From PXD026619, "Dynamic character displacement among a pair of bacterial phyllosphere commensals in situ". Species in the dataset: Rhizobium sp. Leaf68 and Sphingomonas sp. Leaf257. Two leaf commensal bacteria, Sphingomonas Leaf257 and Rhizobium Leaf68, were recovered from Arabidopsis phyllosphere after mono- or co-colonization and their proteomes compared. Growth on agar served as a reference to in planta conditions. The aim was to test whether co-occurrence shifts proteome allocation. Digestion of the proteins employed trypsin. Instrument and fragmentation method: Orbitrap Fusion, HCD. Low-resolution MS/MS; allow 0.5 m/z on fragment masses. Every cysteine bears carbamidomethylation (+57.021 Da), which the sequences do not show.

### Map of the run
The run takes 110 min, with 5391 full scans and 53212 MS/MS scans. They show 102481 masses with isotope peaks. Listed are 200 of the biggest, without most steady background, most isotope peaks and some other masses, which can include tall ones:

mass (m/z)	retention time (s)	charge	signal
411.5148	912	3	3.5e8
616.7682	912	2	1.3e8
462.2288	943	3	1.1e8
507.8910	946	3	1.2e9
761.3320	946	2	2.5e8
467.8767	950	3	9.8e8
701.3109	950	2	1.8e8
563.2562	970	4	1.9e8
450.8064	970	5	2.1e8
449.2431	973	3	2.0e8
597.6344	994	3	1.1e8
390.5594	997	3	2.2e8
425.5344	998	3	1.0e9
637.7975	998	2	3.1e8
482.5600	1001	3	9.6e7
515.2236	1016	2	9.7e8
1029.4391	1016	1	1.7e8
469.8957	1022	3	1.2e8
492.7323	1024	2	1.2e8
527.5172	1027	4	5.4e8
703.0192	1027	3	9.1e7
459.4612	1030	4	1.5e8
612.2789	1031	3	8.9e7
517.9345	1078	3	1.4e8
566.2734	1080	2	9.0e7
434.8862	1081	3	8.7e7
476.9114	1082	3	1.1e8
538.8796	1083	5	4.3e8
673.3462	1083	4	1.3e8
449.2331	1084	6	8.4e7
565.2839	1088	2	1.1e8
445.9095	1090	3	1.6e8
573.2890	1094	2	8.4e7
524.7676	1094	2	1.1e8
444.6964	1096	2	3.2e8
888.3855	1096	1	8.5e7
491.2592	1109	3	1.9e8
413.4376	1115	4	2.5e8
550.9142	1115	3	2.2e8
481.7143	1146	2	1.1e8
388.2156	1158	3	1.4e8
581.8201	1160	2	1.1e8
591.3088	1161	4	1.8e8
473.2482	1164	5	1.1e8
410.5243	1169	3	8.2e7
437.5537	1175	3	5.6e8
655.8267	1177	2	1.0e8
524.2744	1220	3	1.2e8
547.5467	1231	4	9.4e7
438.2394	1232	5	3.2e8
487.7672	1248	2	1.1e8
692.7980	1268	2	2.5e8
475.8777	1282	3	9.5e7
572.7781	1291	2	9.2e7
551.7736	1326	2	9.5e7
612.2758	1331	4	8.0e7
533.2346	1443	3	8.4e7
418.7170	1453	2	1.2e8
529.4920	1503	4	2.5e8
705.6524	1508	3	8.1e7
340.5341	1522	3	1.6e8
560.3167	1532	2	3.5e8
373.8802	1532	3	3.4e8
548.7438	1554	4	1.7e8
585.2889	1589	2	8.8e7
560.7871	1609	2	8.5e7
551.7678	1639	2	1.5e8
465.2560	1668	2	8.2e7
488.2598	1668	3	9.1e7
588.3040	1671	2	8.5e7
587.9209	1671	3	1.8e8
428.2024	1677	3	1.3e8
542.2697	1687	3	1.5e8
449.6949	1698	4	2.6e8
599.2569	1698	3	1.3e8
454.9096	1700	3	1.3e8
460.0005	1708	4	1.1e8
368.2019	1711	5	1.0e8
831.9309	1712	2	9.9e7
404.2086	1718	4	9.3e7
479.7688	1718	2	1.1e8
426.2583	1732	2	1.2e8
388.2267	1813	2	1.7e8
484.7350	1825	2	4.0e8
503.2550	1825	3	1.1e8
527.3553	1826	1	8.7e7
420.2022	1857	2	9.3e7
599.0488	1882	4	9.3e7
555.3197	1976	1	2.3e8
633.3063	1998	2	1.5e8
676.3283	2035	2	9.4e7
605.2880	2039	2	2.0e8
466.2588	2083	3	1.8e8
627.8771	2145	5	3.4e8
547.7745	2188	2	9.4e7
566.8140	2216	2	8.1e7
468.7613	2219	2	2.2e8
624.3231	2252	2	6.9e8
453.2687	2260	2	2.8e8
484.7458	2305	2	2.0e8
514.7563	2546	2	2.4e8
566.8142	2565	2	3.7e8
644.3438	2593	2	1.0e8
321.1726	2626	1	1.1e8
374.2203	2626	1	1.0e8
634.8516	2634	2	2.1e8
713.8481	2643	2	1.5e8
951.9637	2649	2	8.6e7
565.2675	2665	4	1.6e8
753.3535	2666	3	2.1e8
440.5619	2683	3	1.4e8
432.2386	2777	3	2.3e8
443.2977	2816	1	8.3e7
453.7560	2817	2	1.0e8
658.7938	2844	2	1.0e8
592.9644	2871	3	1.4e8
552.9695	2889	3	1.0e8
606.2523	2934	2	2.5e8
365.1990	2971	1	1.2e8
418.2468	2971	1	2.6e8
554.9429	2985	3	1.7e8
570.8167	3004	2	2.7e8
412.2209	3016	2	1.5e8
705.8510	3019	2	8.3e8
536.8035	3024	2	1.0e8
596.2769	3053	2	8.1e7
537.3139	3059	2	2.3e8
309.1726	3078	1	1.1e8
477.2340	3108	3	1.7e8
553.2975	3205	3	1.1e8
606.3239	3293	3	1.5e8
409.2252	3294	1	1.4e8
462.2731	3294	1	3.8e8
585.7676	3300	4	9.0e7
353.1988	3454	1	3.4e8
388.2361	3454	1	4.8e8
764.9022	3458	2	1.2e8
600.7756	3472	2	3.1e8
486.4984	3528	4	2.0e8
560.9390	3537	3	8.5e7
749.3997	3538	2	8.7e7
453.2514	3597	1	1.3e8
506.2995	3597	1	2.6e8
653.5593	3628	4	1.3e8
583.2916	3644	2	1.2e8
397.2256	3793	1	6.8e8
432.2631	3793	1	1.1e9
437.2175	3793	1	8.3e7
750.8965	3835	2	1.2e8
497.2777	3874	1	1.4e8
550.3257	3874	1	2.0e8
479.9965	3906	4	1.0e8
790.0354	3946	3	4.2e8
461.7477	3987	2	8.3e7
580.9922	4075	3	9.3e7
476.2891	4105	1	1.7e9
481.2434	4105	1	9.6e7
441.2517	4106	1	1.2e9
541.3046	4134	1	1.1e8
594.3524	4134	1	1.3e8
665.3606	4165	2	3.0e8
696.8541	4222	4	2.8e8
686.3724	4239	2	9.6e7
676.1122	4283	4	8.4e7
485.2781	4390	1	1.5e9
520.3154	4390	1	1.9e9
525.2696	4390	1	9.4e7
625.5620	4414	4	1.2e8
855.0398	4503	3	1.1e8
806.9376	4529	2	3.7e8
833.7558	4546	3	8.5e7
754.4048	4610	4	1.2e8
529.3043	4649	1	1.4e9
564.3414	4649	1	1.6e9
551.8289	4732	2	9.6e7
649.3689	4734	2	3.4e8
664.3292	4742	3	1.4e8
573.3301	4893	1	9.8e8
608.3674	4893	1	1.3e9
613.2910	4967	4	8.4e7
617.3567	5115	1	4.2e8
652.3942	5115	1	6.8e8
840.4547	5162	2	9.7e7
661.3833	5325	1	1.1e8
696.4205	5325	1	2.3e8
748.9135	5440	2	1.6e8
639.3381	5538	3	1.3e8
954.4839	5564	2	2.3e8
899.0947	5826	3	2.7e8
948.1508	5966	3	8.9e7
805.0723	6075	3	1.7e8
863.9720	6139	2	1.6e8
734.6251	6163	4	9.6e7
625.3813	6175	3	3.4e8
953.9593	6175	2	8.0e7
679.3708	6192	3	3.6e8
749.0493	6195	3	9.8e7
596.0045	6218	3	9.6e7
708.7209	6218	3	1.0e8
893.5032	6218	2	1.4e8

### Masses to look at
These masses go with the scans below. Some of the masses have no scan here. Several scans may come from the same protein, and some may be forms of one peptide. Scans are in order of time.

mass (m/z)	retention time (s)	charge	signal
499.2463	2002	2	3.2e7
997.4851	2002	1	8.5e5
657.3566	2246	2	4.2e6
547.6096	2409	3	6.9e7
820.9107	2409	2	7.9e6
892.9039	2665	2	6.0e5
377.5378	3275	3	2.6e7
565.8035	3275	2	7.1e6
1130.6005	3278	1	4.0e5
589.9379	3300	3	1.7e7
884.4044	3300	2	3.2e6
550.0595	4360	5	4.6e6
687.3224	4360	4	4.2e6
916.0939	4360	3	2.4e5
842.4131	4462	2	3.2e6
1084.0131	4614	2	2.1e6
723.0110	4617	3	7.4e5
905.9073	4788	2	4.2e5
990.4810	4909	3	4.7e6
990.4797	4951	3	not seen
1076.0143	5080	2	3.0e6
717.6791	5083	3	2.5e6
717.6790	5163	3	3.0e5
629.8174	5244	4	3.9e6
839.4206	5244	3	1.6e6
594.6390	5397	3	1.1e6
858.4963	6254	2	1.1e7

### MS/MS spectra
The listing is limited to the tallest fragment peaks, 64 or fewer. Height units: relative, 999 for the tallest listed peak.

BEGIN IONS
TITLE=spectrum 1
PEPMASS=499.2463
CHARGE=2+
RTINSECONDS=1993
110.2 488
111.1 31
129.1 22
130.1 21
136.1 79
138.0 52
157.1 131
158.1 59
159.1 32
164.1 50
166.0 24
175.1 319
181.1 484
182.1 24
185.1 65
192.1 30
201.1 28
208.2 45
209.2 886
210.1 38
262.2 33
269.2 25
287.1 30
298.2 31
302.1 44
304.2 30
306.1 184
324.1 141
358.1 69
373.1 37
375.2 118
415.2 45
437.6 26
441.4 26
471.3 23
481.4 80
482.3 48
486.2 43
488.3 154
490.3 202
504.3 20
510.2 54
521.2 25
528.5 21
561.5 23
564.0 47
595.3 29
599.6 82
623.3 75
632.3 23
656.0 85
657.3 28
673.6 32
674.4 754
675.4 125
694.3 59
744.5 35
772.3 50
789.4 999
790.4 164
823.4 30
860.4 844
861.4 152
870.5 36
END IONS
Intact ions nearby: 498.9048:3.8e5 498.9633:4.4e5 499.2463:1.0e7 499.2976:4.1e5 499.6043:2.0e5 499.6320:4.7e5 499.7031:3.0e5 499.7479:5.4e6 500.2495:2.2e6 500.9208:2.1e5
Assigned peaks: y1 (175.1); y2 (304.2); y3 (375.2); y4 (488.3); y5 (674.4); y6 (789.4); y7 (860.4); b2 (209.2); b3 (324.1); b4 (510.2); b5 (623.3); b6 (694.3); b7 (823.4); y1-H2O (157.1); y2-NH3 (287.1); y3-NH3 (358.1); y4-NH3 (471.3); y6-NH3 (772.3); b3-H2O (306.1); a2 (181.1); a5 (595.3); precursor-H2O++ (490.3); y5 M+1 (675.4); y6 M+1 (790.4); y7 M+1 (861.4)
Likeliest peptide: HADWLAER
Chance of being right: 99%

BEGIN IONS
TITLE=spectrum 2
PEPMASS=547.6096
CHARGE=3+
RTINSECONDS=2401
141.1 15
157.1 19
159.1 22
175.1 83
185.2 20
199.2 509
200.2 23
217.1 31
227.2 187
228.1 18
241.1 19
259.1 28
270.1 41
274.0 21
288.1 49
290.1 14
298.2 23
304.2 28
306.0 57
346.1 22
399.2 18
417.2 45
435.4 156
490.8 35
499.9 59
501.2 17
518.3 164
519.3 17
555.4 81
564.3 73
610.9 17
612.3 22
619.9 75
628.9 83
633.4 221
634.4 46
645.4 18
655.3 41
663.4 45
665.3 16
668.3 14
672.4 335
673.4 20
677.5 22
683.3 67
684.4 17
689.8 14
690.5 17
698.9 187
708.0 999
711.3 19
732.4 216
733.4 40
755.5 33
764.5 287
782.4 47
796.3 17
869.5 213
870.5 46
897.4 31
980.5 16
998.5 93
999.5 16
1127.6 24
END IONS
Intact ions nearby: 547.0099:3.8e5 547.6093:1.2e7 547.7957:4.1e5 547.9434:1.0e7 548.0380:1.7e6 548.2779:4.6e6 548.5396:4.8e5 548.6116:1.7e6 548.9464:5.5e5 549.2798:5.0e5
Assigned peaks: y1 (175.1); y2 (304.2); y3 (417.2); y4 (518.3); y5 (633.4); y6 (732.4); y7 (869.5); y7++ (435.4); y8 (998.5); y8++ (499.9); y9 (1127.6); y9++ (564.3); y10++ (628.9); y11++ (672.4); y12++ (708.0); y13++ (764.5); b2 (227.2); b3 (298.2); y8-H2O++ (490.8); y9-H2O++ (555.4); y10-H2O++ (619.9); y11-H2O++ (663.4); y12-H2O++ (698.9); y13-H2O++ (755.5); a2 (199.2); y4 M+1 (519.3); y5 M+1 (634.4); y6 M+1 (733.4); y7 M+1 (870.5); y8 M+1 (999.5)
Likeliest peptide: ILASEEEHVDTLER
Chance of being right: 99%

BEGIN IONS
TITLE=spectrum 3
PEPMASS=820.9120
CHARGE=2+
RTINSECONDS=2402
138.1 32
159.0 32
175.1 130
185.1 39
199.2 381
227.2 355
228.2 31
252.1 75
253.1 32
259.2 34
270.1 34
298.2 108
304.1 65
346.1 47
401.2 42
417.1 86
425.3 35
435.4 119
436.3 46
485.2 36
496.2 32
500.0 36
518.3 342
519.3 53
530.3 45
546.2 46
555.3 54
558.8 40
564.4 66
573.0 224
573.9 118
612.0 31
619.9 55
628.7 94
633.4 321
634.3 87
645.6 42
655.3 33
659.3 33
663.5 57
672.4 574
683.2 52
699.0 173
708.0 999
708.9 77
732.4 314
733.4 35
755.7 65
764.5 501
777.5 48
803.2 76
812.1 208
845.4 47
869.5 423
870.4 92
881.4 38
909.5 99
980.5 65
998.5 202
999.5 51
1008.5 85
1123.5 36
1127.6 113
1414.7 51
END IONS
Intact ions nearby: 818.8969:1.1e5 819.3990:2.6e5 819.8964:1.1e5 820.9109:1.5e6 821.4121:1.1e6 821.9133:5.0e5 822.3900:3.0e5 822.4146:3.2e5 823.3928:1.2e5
Same neutral mass as scan 2, at another charge and at about the same time. Recurring here: scan 2's y8, y8++, y9, y9++, y10++, y11++, y12++ and y13++.
Assigned peaks: y1 (175.1); y2 (304.1); y3 (417.1); y4 (518.3); y5 (633.4); y6 (732.4); y7 (869.5); y7++ (435.4); y8 (998.5); y8++ (500.0); y9 (1127.6); y9++ (564.4); y10++ (628.7); y11++ (672.4); y12 (1414.7); y12++ (708.0); y13++ (764.5); b2 (227.2); b3 (298.2); b8 (909.5); b9 (1008.5); b10 (1123.5); y12-H2O++ (699.0); a2 (199.2); a8 (881.4); precursor-H2O++ (812.1); y4 M+1 (519.3); y5 M+1 (634.3); y6 M+1 (733.4); y7 M+1 (870.4); y8 M+1 (999.5)
Likeliest peptide: ILASEEEHVDTLER
Chance of being right: 99%

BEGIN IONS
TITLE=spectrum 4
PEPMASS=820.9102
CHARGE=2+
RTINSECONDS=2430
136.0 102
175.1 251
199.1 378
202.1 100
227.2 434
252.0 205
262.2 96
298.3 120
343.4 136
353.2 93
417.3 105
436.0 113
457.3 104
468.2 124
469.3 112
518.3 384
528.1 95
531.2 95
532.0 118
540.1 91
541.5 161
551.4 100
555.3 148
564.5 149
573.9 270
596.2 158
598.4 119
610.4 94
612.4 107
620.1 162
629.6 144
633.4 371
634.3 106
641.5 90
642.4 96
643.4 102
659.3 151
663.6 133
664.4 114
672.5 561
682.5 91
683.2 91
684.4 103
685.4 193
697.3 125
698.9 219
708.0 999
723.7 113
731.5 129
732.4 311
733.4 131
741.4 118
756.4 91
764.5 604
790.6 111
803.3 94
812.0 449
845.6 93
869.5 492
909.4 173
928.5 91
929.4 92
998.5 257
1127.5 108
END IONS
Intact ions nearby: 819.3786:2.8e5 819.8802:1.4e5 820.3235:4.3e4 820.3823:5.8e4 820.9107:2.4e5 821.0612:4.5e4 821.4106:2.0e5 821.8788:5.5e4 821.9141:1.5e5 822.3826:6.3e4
Same neutral mass as scan 2, at another charge and at about the same time. Recurring here: that scan's y6, y7, y8, y9, y9++, y11++, y12++ and y13++.
Assigned peaks: y1 (175.1); y3 (417.3); y4 (518.3); y5 (633.4); y6 (732.4); y7 (869.5); y8 (998.5); y9 (1127.5); y9++ (564.5); y11++ (672.5); y12++ (708.0); y13++ (764.5); b2 (227.2); b3 (298.3); b6 (643.4); b8 (909.4); a2 (199.1); precursor-H2O++ (812.0); y5 M+1 (634.3); y6 M+1 (733.4)
Likeliest peptide: ILASEEEHVDTLER
Chance of being right: 99%

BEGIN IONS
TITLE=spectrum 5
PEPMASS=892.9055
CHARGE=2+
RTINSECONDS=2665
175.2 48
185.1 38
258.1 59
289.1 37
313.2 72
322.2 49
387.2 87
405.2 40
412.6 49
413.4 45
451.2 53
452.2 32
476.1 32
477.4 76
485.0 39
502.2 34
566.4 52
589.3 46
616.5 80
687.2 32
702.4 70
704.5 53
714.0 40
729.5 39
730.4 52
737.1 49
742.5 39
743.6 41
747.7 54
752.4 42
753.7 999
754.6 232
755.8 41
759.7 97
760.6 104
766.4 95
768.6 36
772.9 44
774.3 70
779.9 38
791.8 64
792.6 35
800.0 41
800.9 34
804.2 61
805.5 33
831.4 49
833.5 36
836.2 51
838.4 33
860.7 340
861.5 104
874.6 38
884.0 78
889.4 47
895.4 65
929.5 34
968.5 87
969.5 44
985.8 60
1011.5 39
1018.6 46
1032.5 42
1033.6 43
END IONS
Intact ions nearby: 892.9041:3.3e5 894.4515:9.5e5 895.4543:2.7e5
Assigned peaks: y1 (175.2); y2 (322.2); y3 (451.2); y4 (566.4); y6 (766.4); y7 (895.4); y8 (1032.5); b2 (185.1); b3 (313.2); b5 (589.3); b6 (752.4); b7 (889.4); b8 (1018.6)
Likeliest peptide: LAQFEYHESIDEM(ox)R with an M+1 precursor
Chance of being right: 99%

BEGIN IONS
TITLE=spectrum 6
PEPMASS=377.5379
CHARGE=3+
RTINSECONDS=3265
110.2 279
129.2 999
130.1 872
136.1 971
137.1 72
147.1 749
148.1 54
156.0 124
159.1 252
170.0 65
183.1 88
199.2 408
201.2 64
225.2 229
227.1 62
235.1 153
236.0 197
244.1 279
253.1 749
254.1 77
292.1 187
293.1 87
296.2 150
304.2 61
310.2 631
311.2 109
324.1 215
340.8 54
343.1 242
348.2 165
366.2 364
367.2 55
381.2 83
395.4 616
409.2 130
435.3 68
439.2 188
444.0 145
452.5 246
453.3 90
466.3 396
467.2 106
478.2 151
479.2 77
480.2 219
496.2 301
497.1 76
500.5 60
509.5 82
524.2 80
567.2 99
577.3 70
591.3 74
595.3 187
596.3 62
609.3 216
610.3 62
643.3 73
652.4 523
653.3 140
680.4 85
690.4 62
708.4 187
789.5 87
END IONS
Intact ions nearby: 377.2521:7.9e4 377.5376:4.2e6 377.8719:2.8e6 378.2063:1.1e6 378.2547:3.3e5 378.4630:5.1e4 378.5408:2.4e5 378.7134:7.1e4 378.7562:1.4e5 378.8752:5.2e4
Assigned peaks: y1 (147.1); y2 (310.2); y3 (409.2); y4 (466.3); y5 (652.4); y6 (789.5); y6++ (395.4); y8++ (509.5); b2 (227.1); y1-H2O (129.2); y2-H2O (292.1); a2 (199.2); b3-H2O or b5-H2O++ (324.1); imm H (110.2); imm Y (136.1); imm W (159.1); y4 M+1 (467.2); y5 M+1 (653.3)
Likeliest peptide: LLDHWGVYK
Chance of being right: 99%

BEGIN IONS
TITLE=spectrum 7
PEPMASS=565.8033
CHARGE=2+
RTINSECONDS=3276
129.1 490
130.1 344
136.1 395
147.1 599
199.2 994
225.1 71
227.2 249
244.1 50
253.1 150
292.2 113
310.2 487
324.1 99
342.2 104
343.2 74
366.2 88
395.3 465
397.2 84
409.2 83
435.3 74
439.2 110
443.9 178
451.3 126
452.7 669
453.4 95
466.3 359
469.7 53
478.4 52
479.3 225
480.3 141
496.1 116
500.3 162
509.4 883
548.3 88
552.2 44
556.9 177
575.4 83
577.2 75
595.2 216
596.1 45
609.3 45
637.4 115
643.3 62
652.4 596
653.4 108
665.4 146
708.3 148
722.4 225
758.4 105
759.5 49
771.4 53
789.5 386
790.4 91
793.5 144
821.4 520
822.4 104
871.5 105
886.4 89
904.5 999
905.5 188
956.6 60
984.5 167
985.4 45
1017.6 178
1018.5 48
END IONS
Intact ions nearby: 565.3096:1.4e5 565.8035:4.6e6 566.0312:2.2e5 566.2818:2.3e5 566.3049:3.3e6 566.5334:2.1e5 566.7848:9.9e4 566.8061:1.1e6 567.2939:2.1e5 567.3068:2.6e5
The same neutral mass as scan 6, in a different charge state and at about the same time. The peaks in common include that scan's y1, y2, y3, y4, y5, y6, y6++ and y8++.
Assigned peaks: y1 (147.1); y2 (310.2); y3 (409.2); y4 (466.3); y5 (652.4); y6 (789.5); y6++ (395.3); y7 (904.5); y7++ (452.7); y8 (1017.6); y8++ (509.4); b2 (227.2); b3 (342.2); b4 (479.3); b5 (665.4); b6 (722.4); b7 (821.4); b8 (984.5); y1-H2O (129.1); y2-H2O (292.2); y6-H2O (771.4); y7-H2O (886.4); y7-H2O++ (443.9); b3-H2O (324.1); a2 (199.2); a4 (451.3); a5 (637.4); a7 (793.5); a8 (956.6); precursor-H2O++ (556.9); imm Y (136.1); y5 M+1 (653.4); y6 M+1 (790.4); b7 M+1 (822.4); y7 M+1 (905.5); b8 M+1 (985.4); y8 M+1 (1018.5)
Likeliest peptide: LLDHWGVYK
Chance of being right: 99%

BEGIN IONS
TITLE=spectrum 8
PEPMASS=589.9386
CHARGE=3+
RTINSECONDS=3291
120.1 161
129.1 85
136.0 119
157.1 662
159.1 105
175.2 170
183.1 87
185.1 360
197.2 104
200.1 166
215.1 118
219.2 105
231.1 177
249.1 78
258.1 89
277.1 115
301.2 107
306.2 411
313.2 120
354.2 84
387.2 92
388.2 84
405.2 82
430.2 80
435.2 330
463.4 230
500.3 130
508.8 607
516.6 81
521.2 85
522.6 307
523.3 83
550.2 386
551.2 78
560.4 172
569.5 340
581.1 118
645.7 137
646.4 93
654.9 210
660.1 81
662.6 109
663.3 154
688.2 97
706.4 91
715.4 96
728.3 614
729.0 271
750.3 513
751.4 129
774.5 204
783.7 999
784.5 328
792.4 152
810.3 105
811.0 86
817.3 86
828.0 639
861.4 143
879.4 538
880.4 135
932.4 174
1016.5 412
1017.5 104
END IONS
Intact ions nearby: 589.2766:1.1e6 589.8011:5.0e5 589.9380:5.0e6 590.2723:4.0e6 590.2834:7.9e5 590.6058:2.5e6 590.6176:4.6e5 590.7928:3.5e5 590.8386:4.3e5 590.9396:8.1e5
Assigned peaks: y1 (175.2); y2 (306.2); y3 (435.2); y4 (550.2); y5 (663.3); y6 (750.3); y7 (879.4); y8 (1016.5); y8++ (508.8); y10++ (654.9); y11++ (728.3); y12++ (792.4); y13++ (828.0); b2 (185.1); b3 (313.2); a2 or y1-H2O (157.1); y7-H2O or a7 (861.4); imm F (120.1); imm Y (136.0); y4 M+1 (551.2); y6 M+1 (751.4); y7 M+1 (880.4); y8 M+1 (1017.5)
Likeliest peptide: LAQFEYHESIDEMR
Chance of being right: 99%

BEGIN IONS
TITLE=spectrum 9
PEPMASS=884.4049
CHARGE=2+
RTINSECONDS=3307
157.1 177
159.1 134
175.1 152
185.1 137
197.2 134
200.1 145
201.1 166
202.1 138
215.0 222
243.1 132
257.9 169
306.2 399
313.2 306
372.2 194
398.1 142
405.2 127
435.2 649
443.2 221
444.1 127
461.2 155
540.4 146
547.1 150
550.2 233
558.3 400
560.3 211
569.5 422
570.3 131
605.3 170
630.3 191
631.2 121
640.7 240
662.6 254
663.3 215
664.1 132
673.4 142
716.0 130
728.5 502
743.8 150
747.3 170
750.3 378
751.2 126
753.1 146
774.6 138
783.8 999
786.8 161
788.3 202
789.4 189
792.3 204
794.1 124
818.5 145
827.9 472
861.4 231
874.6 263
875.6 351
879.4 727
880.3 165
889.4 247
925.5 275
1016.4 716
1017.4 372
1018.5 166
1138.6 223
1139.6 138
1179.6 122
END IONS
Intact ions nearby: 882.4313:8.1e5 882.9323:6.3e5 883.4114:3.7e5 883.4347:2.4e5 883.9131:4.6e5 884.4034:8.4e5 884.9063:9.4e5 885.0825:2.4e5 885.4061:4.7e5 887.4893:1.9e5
Same neutral mass as scan 8, at another charge and at about the same time. Recurring here: that scan's y4, y5, y6, y7, y8, y11++, y12++ and y13++.
Assigned peaks: y1 (175.1); y2 (306.2); y3 (435.2); y4 (550.2); y5 (663.3); y6 (750.3); y7 (879.4); y8 (1016.4); y9 (1179.6); y11++ (728.5); y12++ (792.3); y13++ (827.9); b2 (185.1); b3 (313.2); b7 (889.4); b4-NH3 (443.2); y1-H2O or a2 (157.1); y7-H2O or a7 (861.4); precursor-H2O++ (875.6); y6 M+1 (751.2); y7 M+1 (880.3); y8 M+1 (1017.4)
Likeliest peptide: LAQFEYHESIDEMR
Chance of being right: 99%

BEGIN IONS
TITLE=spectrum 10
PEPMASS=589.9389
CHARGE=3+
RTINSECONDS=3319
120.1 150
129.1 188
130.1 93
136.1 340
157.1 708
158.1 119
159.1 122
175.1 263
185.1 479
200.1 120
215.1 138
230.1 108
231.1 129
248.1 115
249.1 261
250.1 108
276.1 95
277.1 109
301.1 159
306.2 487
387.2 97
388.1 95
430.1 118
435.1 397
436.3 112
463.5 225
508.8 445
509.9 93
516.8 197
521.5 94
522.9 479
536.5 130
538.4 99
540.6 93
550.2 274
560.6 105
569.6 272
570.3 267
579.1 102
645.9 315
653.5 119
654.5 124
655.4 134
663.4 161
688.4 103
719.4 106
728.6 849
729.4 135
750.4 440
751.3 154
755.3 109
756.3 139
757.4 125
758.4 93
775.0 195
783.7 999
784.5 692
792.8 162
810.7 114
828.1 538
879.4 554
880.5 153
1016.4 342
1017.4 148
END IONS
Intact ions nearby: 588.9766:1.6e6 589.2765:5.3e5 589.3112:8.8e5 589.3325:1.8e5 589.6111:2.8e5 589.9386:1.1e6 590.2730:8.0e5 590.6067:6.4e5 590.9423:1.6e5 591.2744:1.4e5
The same neutral mass as scan 9, in a different charge state and at about the same time. The peaks in common include scan 9's y3, y4, y5, y6, y7, y8, y11++ and y13++.
Assigned peaks: y1 (175.1); y2 (306.2); y3 (435.1); y4 (550.2); y5 (663.4); y6 (750.4); y7 (879.4); y8 (1016.4); y8++ (508.8); y11++ (728.6); y13++ (828.1); b2 (185.1); y1-H2O or a2 (157.1); imm F (120.1); imm Y (136.1); y3 M+1 (436.3); y6 M+1 (751.3); y7 M+1 (880.5); y8 M+1 (1017.4)
Likeliest peptide: LAQFEYHESIDEMR
Chance of being right: 99%

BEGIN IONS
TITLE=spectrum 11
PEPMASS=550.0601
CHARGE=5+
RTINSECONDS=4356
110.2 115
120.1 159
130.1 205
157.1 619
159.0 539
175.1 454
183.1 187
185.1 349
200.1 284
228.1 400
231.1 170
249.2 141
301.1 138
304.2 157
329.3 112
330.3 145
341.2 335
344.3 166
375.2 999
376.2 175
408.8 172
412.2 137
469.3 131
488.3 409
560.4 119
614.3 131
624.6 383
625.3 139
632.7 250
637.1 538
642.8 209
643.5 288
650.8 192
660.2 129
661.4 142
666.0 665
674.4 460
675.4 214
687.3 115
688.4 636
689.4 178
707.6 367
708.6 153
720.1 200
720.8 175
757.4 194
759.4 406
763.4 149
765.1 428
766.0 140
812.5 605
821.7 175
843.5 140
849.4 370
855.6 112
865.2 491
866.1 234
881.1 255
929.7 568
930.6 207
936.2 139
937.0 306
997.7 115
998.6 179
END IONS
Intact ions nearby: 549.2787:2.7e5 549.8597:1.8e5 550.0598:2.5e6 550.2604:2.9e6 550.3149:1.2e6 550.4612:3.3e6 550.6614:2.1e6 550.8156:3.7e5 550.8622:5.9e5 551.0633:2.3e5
Compared with scan 1, this peptide measures about 1748.79 Da heavier. Shared peaks include that scan's y1, y2, y3, y4 and y5.
Assigned peaks: y1 (175.1); y2 (304.2); y3 (375.2); y4 (488.3); y5 (674.4); y11++ (707.6); y12++ (765.1); y13++ (821.7); y14++ (865.2); y15++ (929.7); y16+++ (666.0); b2 (185.1); a2 or y1-H2O (157.1); imm F (120.1); imm W (159.0); y3 M+1 (376.2); y5 M+1 (675.4)
Likeliest peptide: LAQFEYHESIDEMRHADWLAER
Chance of being right: 99%

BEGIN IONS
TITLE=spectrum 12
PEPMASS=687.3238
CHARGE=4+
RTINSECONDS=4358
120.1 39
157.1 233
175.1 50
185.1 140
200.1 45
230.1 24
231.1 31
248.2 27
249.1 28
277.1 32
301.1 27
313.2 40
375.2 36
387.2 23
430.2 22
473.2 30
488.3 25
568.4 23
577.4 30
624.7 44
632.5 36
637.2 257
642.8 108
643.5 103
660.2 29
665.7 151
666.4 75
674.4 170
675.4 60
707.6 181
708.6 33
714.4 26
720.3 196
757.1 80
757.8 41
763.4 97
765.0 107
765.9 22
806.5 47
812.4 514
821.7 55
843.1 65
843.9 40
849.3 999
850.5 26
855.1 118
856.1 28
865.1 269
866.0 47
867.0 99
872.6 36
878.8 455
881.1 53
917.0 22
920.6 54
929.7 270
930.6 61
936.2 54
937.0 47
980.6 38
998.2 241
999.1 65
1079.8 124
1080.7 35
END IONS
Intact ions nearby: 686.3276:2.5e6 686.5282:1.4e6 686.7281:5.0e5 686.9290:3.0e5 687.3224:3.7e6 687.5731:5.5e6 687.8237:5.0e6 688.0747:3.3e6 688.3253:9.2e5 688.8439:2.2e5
The same neutral mass as scan 11, at another charge and at about the same time. Shared peaks include scan 11's y4, y5, y11++, y12++, y13++, y14++, y15++ and y16+++.
Assigned peaks: y1 (175.1); y3 (375.2); y4 (488.3); y5 (674.4); y10++ (642.8); y11++ (707.6); y12++ (765.0); y13++ (821.7); y14++ (865.1); y15++ (929.7); y16++ (998.2); y16+++ (665.7); y17++ (1079.8); y17+++ (720.3); y18+++ (763.4); y20+++ (855.1); y21+++ (878.8); b2 (185.1); b3 (313.2); y19+++ or y13-H2O++ (812.4); imm F (120.1); y5 M+1 (675.4)
Likeliest peptide: LAQFEYHESIDEMRHADWLAER
Chance of being right: 99%

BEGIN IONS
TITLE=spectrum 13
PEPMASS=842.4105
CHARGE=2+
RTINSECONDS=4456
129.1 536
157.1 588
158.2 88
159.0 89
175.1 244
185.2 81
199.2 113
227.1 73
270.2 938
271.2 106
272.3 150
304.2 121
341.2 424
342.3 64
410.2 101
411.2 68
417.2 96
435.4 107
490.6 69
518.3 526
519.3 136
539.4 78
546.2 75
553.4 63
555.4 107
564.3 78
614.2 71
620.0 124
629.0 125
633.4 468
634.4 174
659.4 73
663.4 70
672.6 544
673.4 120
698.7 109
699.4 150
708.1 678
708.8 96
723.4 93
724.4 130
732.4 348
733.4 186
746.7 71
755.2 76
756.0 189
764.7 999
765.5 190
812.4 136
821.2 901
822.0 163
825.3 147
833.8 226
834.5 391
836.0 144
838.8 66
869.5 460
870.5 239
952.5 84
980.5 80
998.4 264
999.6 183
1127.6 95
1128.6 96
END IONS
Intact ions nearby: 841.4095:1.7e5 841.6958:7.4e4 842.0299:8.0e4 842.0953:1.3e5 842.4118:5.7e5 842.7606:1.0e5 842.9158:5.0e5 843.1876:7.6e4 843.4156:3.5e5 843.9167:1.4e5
Relative to scan 3, the neutral mass is about 43.00 Da heavier. Shared peaks include that scan's y7++, y8, y9, y9++, y10++, y11++, y12++ and y13++. Shifted by that mass: that scan's b2 to 270.2, b3 to 341.2, b8 to 952.5.
Assigned peaks: y1 (175.1); y2 (304.2); y3 (417.2); y4 (518.3); y5 (633.4); y6 (732.4); y7 (869.5); y7++ (435.4); y8 (998.4); y9 (1127.6); y9++ (564.3); y10++ (629.0); y11++ (672.6); y12++ (708.1); y13++ (764.7); b1 (157.1); b2 (270.2); b3 (341.2); b8 (952.5); y8-H2O (980.5); y10-H2O++ (620.0); y11-H2O++ (663.4); b4-H2O (410.2); b5-H2O (539.4); a1 (129.1); y4 M+1 (519.3); y5 M+1 (634.4); y6 M+1 (733.4); y7 M+1 (870.5); y8 M+1 (999.6)
Likeliest peptide: (carb)-ILASEEEHVDTLER
Chance of being right: 90%

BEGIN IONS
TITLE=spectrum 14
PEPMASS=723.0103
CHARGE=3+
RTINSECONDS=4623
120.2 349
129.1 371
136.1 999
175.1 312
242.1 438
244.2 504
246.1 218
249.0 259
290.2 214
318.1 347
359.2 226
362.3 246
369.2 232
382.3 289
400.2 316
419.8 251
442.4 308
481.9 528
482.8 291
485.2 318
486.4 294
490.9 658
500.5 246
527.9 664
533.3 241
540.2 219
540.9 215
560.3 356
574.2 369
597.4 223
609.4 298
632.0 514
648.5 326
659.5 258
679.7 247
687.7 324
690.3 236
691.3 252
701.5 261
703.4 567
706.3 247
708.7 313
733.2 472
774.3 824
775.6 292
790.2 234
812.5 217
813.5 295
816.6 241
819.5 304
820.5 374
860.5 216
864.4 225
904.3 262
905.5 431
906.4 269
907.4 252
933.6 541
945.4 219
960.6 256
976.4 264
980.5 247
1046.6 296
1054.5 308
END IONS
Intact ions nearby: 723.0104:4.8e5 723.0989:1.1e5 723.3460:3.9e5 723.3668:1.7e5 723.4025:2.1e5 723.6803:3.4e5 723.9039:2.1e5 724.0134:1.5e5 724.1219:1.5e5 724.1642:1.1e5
Assigned peaks: y2 (244.2); y5 (574.2); y6 (703.4); y7 (774.3); y8 (905.5); y9 (976.4); b3 (318.1); b5 (560.3); b11++ (632.0); b13++ (733.2); y1-H2O (129.1); b6-NH3 (706.3); a1 (120.2); a3 (290.2); imm Y (136.1); y8 M+1 (906.4)
Likeliest peptide: M(ox)GIQNYIQLNAMAENDTPK
Chance of being right: 90%

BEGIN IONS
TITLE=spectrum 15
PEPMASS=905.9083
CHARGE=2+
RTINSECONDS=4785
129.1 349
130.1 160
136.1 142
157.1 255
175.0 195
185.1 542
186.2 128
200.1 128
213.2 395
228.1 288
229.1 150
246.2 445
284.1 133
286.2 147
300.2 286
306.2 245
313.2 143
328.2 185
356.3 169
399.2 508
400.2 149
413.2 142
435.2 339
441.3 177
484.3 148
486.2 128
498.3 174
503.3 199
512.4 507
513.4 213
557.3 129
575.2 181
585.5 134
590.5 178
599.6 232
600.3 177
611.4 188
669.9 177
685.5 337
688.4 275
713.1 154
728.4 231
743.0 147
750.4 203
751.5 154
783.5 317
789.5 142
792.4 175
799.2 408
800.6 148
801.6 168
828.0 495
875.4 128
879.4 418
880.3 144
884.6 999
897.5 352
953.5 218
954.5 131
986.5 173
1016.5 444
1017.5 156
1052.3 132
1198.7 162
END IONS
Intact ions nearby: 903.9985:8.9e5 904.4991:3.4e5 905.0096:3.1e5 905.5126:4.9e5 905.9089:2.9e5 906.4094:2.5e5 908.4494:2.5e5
Relative to scan 9, the neutral mass is about 43.01 Da heavier. Shared peaks include scan 9's y2, y3, y6, y7, y8, y11++, y12++ and y13++. Shifted by that mass: scan 9's b2 to 228.1, b3 to 356.3.
Assigned peaks: y1 (175.0); y2 (306.2); y3 (435.2); y6 (750.4); y7 (879.4); y8 (1016.5); y9++ (590.5); y11++ (728.4); y12++ (792.4); y13++ (828.0); b1 (157.1); b2 (228.1); b3 (356.3); b4 (503.3); b4-NH3 (486.2); a1 (129.1); a2 (200.1); a3 (328.2); imm Y (136.1); y7 M+1 (880.3); y8 M+1 (1017.5)
Likeliest peptide: (carb)-LAQFEYHESIDEMR
Chance of being right: 85%

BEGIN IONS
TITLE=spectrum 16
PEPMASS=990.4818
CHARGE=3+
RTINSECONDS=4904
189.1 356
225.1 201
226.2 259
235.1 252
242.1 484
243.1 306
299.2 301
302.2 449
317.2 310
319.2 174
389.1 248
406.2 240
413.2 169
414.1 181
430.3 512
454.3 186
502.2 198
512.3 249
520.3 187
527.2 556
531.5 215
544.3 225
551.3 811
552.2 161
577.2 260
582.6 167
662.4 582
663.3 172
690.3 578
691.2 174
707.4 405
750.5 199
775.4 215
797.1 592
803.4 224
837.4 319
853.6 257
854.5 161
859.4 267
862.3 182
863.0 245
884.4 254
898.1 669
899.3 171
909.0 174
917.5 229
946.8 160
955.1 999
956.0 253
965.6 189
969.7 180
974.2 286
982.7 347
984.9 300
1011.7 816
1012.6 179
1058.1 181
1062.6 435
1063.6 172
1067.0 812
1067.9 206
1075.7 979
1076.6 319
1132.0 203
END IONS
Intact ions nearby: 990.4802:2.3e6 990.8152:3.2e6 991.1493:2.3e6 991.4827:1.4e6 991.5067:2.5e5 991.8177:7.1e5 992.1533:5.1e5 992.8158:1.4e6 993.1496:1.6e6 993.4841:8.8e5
Assigned peaks: y3 (317.2); y4 (454.3); y5 (551.3); y8 (750.5); y9 (837.4); y11 (1062.6); y16++ (797.1); y18++ (898.1); y19++ (955.1); y20++ (1011.7); y21++ (1075.7); y22++ (1132.0); b2 (189.1); b3 (302.2); b4 (430.3); b5 (544.3); b6 (707.4); b19++ (1067.0); y3-H2O (299.2); b4-NH3 (413.2); b5-NH3 (527.2); b6-NH3 (690.3); b7-NH3 (803.4); b19-H2O++ (1058.1); y10 or b27+++ (965.6); y5 M+1 (552.2); b6-NH3 M+1 (691.2); y11 M+1 (1063.6)
Likeliest peptide: MGIQNYIQLNAMAENDTPKSGAAPHLQG
Chance of being right: 99%

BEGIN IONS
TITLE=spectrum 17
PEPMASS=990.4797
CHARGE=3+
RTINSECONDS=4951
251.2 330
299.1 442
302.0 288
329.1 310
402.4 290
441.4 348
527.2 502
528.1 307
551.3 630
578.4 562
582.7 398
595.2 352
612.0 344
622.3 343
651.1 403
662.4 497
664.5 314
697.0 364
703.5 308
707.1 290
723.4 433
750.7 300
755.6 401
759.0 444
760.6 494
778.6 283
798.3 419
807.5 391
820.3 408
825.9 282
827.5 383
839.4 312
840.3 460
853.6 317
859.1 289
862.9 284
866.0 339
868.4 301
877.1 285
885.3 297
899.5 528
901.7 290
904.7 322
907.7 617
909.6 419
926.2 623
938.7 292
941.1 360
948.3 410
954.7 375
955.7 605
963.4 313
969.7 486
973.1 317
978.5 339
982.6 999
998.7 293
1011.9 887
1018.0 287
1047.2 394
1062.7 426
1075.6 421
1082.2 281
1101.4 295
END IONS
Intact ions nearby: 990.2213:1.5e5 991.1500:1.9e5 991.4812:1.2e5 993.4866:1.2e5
Same precursor as scan 16. Recurring here: scan 16's b3, b6, y5, y11, y20++ and y21++.
Assigned peaks: y5 (551.3); y6 (622.3); y11 (1062.7); y14++ (697.0); y17++ (862.9); y20++ (1011.9); y21++ (1075.6); b3 (302.0); b6 (707.1); b7 (820.3); b8 (948.3); b25+++ (885.3); y3-H2O (299.1); b20-H2O++ (1101.4); b17++ or y19++ (954.7)
Likeliest peptide: MGIQNYIQLNAMAENDTPKSGAAPHLQG
Chance of being right: 90%

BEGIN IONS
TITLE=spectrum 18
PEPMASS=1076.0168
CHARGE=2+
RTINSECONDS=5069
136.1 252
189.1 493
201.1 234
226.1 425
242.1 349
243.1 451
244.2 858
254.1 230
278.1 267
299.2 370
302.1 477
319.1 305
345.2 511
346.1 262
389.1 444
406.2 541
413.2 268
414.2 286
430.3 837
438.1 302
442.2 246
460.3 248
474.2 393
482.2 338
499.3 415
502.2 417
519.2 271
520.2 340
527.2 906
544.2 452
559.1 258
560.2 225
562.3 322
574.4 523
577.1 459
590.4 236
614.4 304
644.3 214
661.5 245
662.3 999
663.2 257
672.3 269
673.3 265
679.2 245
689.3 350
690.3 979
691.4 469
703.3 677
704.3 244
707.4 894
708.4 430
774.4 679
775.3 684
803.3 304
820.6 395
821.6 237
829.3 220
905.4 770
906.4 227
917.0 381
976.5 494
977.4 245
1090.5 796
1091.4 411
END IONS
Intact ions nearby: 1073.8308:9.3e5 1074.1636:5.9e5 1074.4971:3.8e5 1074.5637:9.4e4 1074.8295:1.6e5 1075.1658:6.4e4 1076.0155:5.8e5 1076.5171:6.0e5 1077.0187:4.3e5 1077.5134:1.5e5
Against scan 14, this peptide measures about 15.99 Da lighter. Recurring here: scan 14's y2, y5, y6, y7, y8 and y9. Moved by the same mass: that scan's b3 to 302.1, b5 to 544.2.
Assigned peaks: y2 (244.2); y3 (345.2); y4 (460.3); y5 (574.4); y6 (703.3); y7 (774.4); y8 (905.4); y9 (976.5); y10 (1090.5); b2 (189.1); b3 (302.1); b4 (430.3); b5 (544.2); b6 (707.4); b7 (820.6); y4-H2O (442.2); b4-NH3 (413.2); b5-NH3 (527.2); b6-H2O (689.3); b6-NH3 (690.3); imm Y (136.1); b6-NH3 M+1 (691.4); y6 M+1 (704.3); b6 M+1 (708.4); b7 M+1 (821.6); y8 M+1 (906.4); y9 M+1 (977.4); y10 M+1 (1091.4)
Likeliest peptide: MGIQNYIQLNAMAENDTPK
Chance of being right: 99%

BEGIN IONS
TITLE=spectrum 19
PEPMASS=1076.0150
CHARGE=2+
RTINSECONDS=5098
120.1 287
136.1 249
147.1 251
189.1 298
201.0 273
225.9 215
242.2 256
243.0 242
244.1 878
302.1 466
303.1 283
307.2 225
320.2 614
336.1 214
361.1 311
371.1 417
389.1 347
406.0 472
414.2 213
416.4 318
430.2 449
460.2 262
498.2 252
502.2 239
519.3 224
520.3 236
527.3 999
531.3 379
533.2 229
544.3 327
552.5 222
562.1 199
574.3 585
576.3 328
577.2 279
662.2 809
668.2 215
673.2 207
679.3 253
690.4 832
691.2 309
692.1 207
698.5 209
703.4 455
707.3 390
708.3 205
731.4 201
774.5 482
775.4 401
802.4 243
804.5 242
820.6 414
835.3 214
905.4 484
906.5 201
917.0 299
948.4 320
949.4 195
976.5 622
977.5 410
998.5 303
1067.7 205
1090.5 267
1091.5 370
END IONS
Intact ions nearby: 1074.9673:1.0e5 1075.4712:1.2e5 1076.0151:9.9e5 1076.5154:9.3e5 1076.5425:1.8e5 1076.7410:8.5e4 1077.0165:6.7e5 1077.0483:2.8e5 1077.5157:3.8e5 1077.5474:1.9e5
Same precursor as scan 18 and at about the same time. The peaks in common include that scan's y2, y4, y5, y6, y7, y8, y9 and y10.
Assigned peaks: y1 (147.1); y2 (244.1); y4 (460.2); y5 (574.3); y6 (703.4); y7 (774.5); y8 (905.4); y9 (976.5); y10 (1090.5); y14++ (804.5); b2 (189.1); b3 (302.1); b4 (430.2); b5 (544.3); b6 (707.3); b8 (948.4); b5-NH3 (527.3); b7-H2O (802.4); a6 (679.3); imm Y (136.1); b6 M+1 (708.3); y8 M+1 (906.5); b8 M+1 (949.4); y9 M+1 (977.5)
Likeliest peptide: MGIQNYIQLNAMAENDTPK
Chance of being right: 99%

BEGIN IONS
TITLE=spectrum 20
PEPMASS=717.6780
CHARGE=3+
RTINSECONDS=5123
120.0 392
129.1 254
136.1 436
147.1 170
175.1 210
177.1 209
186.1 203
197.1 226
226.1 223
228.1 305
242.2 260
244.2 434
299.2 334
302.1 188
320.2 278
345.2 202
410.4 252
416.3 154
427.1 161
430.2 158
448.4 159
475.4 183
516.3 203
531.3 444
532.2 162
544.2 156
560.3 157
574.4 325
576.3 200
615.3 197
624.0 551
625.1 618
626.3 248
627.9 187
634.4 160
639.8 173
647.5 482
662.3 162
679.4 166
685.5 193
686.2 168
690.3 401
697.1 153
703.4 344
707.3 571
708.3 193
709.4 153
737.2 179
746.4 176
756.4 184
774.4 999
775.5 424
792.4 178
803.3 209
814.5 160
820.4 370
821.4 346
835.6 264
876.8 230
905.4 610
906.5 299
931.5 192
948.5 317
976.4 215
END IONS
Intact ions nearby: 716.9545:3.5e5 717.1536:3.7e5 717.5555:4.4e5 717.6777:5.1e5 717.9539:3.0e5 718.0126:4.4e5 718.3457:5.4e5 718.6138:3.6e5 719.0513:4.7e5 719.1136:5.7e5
Same neutral mass as scan 19, in a different charge state and at about the same time. Shared peaks include scan 19's b8, y1, y2, y5, y6, y7, y8 and y9.
Assigned peaks: y1 (147.1); y2 (244.2); y3 (345.2); y5 (574.4); y6 (703.4); y7 (774.4); y8 (905.4); y9 (976.4); b3 (302.1); b4 (430.2); b5 (544.2); b6 (707.3); b7 (820.4); b8 (948.5); b9++ (531.3); b11++ (624.0); y1-H2O (129.1); y2-H2O (226.1); b6-NH3 (690.3); b8-NH3 (931.5); a5 (516.3); a6 (679.4); imm Y (136.1); b6 M+1 (708.3); y7 M+1 (775.5); y8 M+1 (906.5)
Likeliest peptide: MGIQNYIQLNAMAENDTPK
Chance of being right: 99%

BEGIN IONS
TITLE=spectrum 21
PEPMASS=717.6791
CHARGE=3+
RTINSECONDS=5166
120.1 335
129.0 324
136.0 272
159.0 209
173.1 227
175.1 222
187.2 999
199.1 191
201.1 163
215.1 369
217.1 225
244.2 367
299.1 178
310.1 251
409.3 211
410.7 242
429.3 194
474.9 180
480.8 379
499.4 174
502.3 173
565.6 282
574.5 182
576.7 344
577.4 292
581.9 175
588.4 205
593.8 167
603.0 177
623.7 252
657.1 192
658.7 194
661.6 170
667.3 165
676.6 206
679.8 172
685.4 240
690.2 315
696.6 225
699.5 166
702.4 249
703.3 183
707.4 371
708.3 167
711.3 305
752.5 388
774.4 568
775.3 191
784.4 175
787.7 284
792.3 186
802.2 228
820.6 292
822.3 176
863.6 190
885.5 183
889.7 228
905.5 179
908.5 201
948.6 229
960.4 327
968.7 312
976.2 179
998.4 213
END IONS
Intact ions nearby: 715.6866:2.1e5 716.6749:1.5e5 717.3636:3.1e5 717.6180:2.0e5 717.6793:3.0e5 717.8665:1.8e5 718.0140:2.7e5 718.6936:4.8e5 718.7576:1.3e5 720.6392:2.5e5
Same neutral mass as scan 19, in a different charge state. Shared peaks include scan 19's b6, b8, y2, y5, y7 and y8.
Assigned peaks: y2 (244.2); y5 (574.5); y7 (774.4); y8 (905.5); b6 (707.4); b7 (820.6); b8 (948.6); b10++ (588.4); y6-H2O (685.4); imm Y (136.0); b6 M+1 (708.3); y7 M+1 (775.3)
Likeliest peptide: MGIQNYIQLNAMAENDTPK
Chance of being right: 99%

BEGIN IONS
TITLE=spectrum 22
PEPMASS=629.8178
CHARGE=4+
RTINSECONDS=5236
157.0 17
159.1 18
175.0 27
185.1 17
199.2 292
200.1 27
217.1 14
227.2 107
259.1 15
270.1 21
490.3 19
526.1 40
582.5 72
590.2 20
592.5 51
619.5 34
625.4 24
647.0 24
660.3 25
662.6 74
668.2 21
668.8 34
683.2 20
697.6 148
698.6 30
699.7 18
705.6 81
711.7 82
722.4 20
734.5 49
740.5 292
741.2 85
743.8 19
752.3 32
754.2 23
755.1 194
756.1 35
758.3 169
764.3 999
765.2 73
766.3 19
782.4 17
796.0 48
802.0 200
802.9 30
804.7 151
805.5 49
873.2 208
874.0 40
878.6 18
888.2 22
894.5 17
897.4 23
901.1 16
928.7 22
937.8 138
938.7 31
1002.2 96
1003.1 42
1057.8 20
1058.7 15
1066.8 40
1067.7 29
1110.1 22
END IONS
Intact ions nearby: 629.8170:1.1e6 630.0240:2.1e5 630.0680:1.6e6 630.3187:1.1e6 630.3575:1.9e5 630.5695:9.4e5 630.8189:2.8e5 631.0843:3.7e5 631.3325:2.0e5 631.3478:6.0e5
Relative to scan 3, this peptide measures about 875.43 Da heavier. Shared peaks include that scan's b2 and y1. Moved by the same mass, divided by the ion's charge: that scan's y7++ to 873.2 (y14++ here), y8++ to 937.8 (y15++ here), y9++ to 1002.2 (y16++ here), y10++ to 1066.8 (y17++ here), y11++ to 1110.1 (y18++ here).
Assigned peaks: y1 (175.0); y5 (619.5); y10++ (647.0); y11++ (697.6); y12++ (755.1); y13++ (804.7); y14++ (873.2); y15++ (937.8); y16++ (1002.2); y17++ (1066.8); y17+++ (711.7); y18++ (1110.1); y18+++ (740.5); y19+++ (764.3); y20+++ (802.0); b2 (227.2); y17-H2O+++ (705.6); a2 (199.2)
Likeliest peptide: ILASEEEHVDTLERQFEMIAR
Chance of being right: 99%

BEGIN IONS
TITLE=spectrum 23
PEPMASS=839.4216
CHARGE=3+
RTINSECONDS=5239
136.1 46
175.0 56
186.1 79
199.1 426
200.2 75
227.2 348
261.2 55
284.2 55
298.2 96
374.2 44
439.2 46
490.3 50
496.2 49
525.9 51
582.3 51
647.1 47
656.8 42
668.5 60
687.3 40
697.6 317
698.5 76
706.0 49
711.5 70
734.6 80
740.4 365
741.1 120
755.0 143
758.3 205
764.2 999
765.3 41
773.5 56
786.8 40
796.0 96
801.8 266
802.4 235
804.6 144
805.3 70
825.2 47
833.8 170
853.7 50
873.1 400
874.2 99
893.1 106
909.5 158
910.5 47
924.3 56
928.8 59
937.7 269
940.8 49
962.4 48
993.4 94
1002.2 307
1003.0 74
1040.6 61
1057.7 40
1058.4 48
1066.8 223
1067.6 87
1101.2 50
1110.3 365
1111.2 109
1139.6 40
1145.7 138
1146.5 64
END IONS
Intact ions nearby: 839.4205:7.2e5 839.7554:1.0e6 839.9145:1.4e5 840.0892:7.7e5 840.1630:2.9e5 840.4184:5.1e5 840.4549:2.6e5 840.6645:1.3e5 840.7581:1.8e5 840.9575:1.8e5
The same neutral mass as scan 22, in a different charge state and at about the same time. Shared peaks include that scan's y14++, y15++, y16++, y17++, y18++, y18+++, y19+++ and y20+++.
Assigned peaks: y1 (175.0); y4 (490.3); y8++ (525.9); y10++ (647.1); y11++ (697.6); y12++ (755.0); y13++ (804.6); y14++ (873.1); y15++ (937.7); y16++ (1002.2); y17++ (1066.8); y18++ (1110.3); y18+++ (740.4); y19++ (1145.7); y19+++ (764.2); y20+++ (801.8); b2 (227.2); b3 (298.2); b8 (909.5); a2 (199.1); y16-NH3++ or y16-H2O++ (993.4); precursor-H2O+++ (833.8); b8 M+1 (910.5)
Likeliest peptide: ILASEEEHVDTLERQFEMIAR
Chance of being right: 99%

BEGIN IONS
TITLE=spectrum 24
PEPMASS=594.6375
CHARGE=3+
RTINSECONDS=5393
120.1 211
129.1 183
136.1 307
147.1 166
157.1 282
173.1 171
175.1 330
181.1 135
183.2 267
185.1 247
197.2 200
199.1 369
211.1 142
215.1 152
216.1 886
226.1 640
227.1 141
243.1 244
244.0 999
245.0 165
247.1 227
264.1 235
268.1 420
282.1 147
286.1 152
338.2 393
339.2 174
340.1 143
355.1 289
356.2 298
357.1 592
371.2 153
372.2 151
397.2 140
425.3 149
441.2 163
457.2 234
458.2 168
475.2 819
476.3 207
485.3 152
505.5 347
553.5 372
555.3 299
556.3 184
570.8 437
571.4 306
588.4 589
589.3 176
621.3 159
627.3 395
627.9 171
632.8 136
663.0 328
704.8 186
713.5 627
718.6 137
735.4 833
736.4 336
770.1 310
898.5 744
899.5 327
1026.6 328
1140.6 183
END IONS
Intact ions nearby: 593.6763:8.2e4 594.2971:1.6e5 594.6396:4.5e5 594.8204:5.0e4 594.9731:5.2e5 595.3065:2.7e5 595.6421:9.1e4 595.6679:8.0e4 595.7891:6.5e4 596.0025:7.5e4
Assigned peaks: y1 (175.1); y2 (338.2); y3 (475.2); y4 (588.4); y5 (735.4); y6 (898.5); y7 (1026.6); y8 (1140.6); y8++ (570.8); y9++ (627.3); y10++ (663.0); y11++ (713.5); y12++ (770.1); b2 (244.0); b3 (357.1); y1-H2O (157.1); y3-H2O (457.2); b2-H2O (226.1); b4-NH3 (441.2); a2 (216.1); imm F (120.1); imm Y (136.1); y3 M+1 (476.3); y4 M+1 (589.3); y5 M+1 (736.4); y6 M+1 (899.5)
Likeliest peptide: NELTAINQYFLHYR
Chance of being right: 99%

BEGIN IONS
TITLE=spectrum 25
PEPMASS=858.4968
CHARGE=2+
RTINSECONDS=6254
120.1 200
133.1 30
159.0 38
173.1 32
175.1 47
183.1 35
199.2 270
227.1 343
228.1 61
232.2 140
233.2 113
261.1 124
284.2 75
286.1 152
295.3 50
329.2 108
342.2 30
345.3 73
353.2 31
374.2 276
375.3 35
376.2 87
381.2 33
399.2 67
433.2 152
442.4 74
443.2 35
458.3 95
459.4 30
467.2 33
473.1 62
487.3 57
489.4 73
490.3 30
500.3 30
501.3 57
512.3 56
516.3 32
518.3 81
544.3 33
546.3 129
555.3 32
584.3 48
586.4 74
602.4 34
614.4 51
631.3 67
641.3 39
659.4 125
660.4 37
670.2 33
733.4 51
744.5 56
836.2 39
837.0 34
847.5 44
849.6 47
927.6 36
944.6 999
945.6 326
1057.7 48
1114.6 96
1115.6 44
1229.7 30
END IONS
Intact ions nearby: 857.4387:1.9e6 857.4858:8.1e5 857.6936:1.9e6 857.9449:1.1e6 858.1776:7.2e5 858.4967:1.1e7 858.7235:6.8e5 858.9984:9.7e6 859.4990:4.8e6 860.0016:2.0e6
Assigned peaks: y1 (175.1); y2 (232.2); y3 (345.3); y4 (458.3); y5 (586.4); y6 (733.4); y7 (847.5); y8 (944.6); y9 (1057.7); y10 (1114.6); y11 (1229.7); b2 (227.1); b3 (374.2); b4 (487.3); b5 (602.4); b6 (659.4); y8-NH3 (927.6); b5-H2O (584.3); b6-H2O (641.3); a2 (199.2); a6 (631.3); a7 (744.5); precursor-H2O++ (849.6); imm F (120.1); b3 M+1 (375.3); b6 M+1 (660.4); y8 M+1 (945.6); y10 M+1 (1115.6)
Likeliest peptide: ILFLDGLPNFQLLGR
Chance of being right: 99%

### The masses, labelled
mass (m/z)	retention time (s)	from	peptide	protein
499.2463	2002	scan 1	HADWLAER	bfr
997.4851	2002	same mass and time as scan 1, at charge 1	HADWLAER	bfr
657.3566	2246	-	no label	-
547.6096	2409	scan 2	ILASEEEHVDTLER	bfr
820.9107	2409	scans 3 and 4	ILASEEEHVDTLER	bfr
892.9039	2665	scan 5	LAQFEYHESIDEM(ox)R with an M+1 precursor	bfr
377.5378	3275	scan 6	LLDHWGVYK	bfr
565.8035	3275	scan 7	LLDHWGVYK	bfr
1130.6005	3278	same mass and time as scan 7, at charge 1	LLDHWGVYK	bfr
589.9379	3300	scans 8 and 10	LAQFEYHESIDEMR	bfr
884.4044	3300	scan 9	LAQFEYHESIDEMR	bfr
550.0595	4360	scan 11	LAQFEYHESIDEMRHADWLAER	bfr
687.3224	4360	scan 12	LAQFEYHESIDEMRHADWLAER	bfr
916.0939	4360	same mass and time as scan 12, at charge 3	LAQFEYHESIDEMRHADWLAER	bfr
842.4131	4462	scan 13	(carb)-ILASEEEHVDTLER	bfr
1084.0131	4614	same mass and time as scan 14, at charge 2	M(ox)GIQNYIQLNAMAENDTPK	bfr
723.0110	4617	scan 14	M(ox)GIQNYIQLNAMAENDTPK	bfr
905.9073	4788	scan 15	(carb)-LAQFEYHESIDEMR	bfr
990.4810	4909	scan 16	MGIQNYIQLNAMAENDTPKSGAAPHLQG	bfr
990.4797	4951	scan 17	MGIQNYIQLNAMAENDTPKSGAAPHLQG	bfr
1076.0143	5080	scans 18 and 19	MGIQNYIQLNAMAENDTPK	bfr
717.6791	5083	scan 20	MGIQNYIQLNAMAENDTPK	bfr
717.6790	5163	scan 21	MGIQNYIQLNAMAENDTPK	bfr
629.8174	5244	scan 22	ILASEEEHVDTLERQFEMIAR	bfr
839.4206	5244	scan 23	ILASEEEHVDTLERQFEMIAR	bfr
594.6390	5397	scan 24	NELTAINQYFLHYR	bfr
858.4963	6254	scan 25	ILFLDGLPNFQLLGR	bfr

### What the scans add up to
- Scans 1, 2, 3, 4, 5, 6, 7, 8, 9, 10, 11, 12, 13, 14, 15, 16, 17, 18, 19, 20, 21, 22, 23, 24 and 25: 10 peptides of Bacterioferritin (bfr, A0ABU5LL74, Sphingomonas sanguinis). These scans cover residues 19-78 and 125-173 of its 173 residues.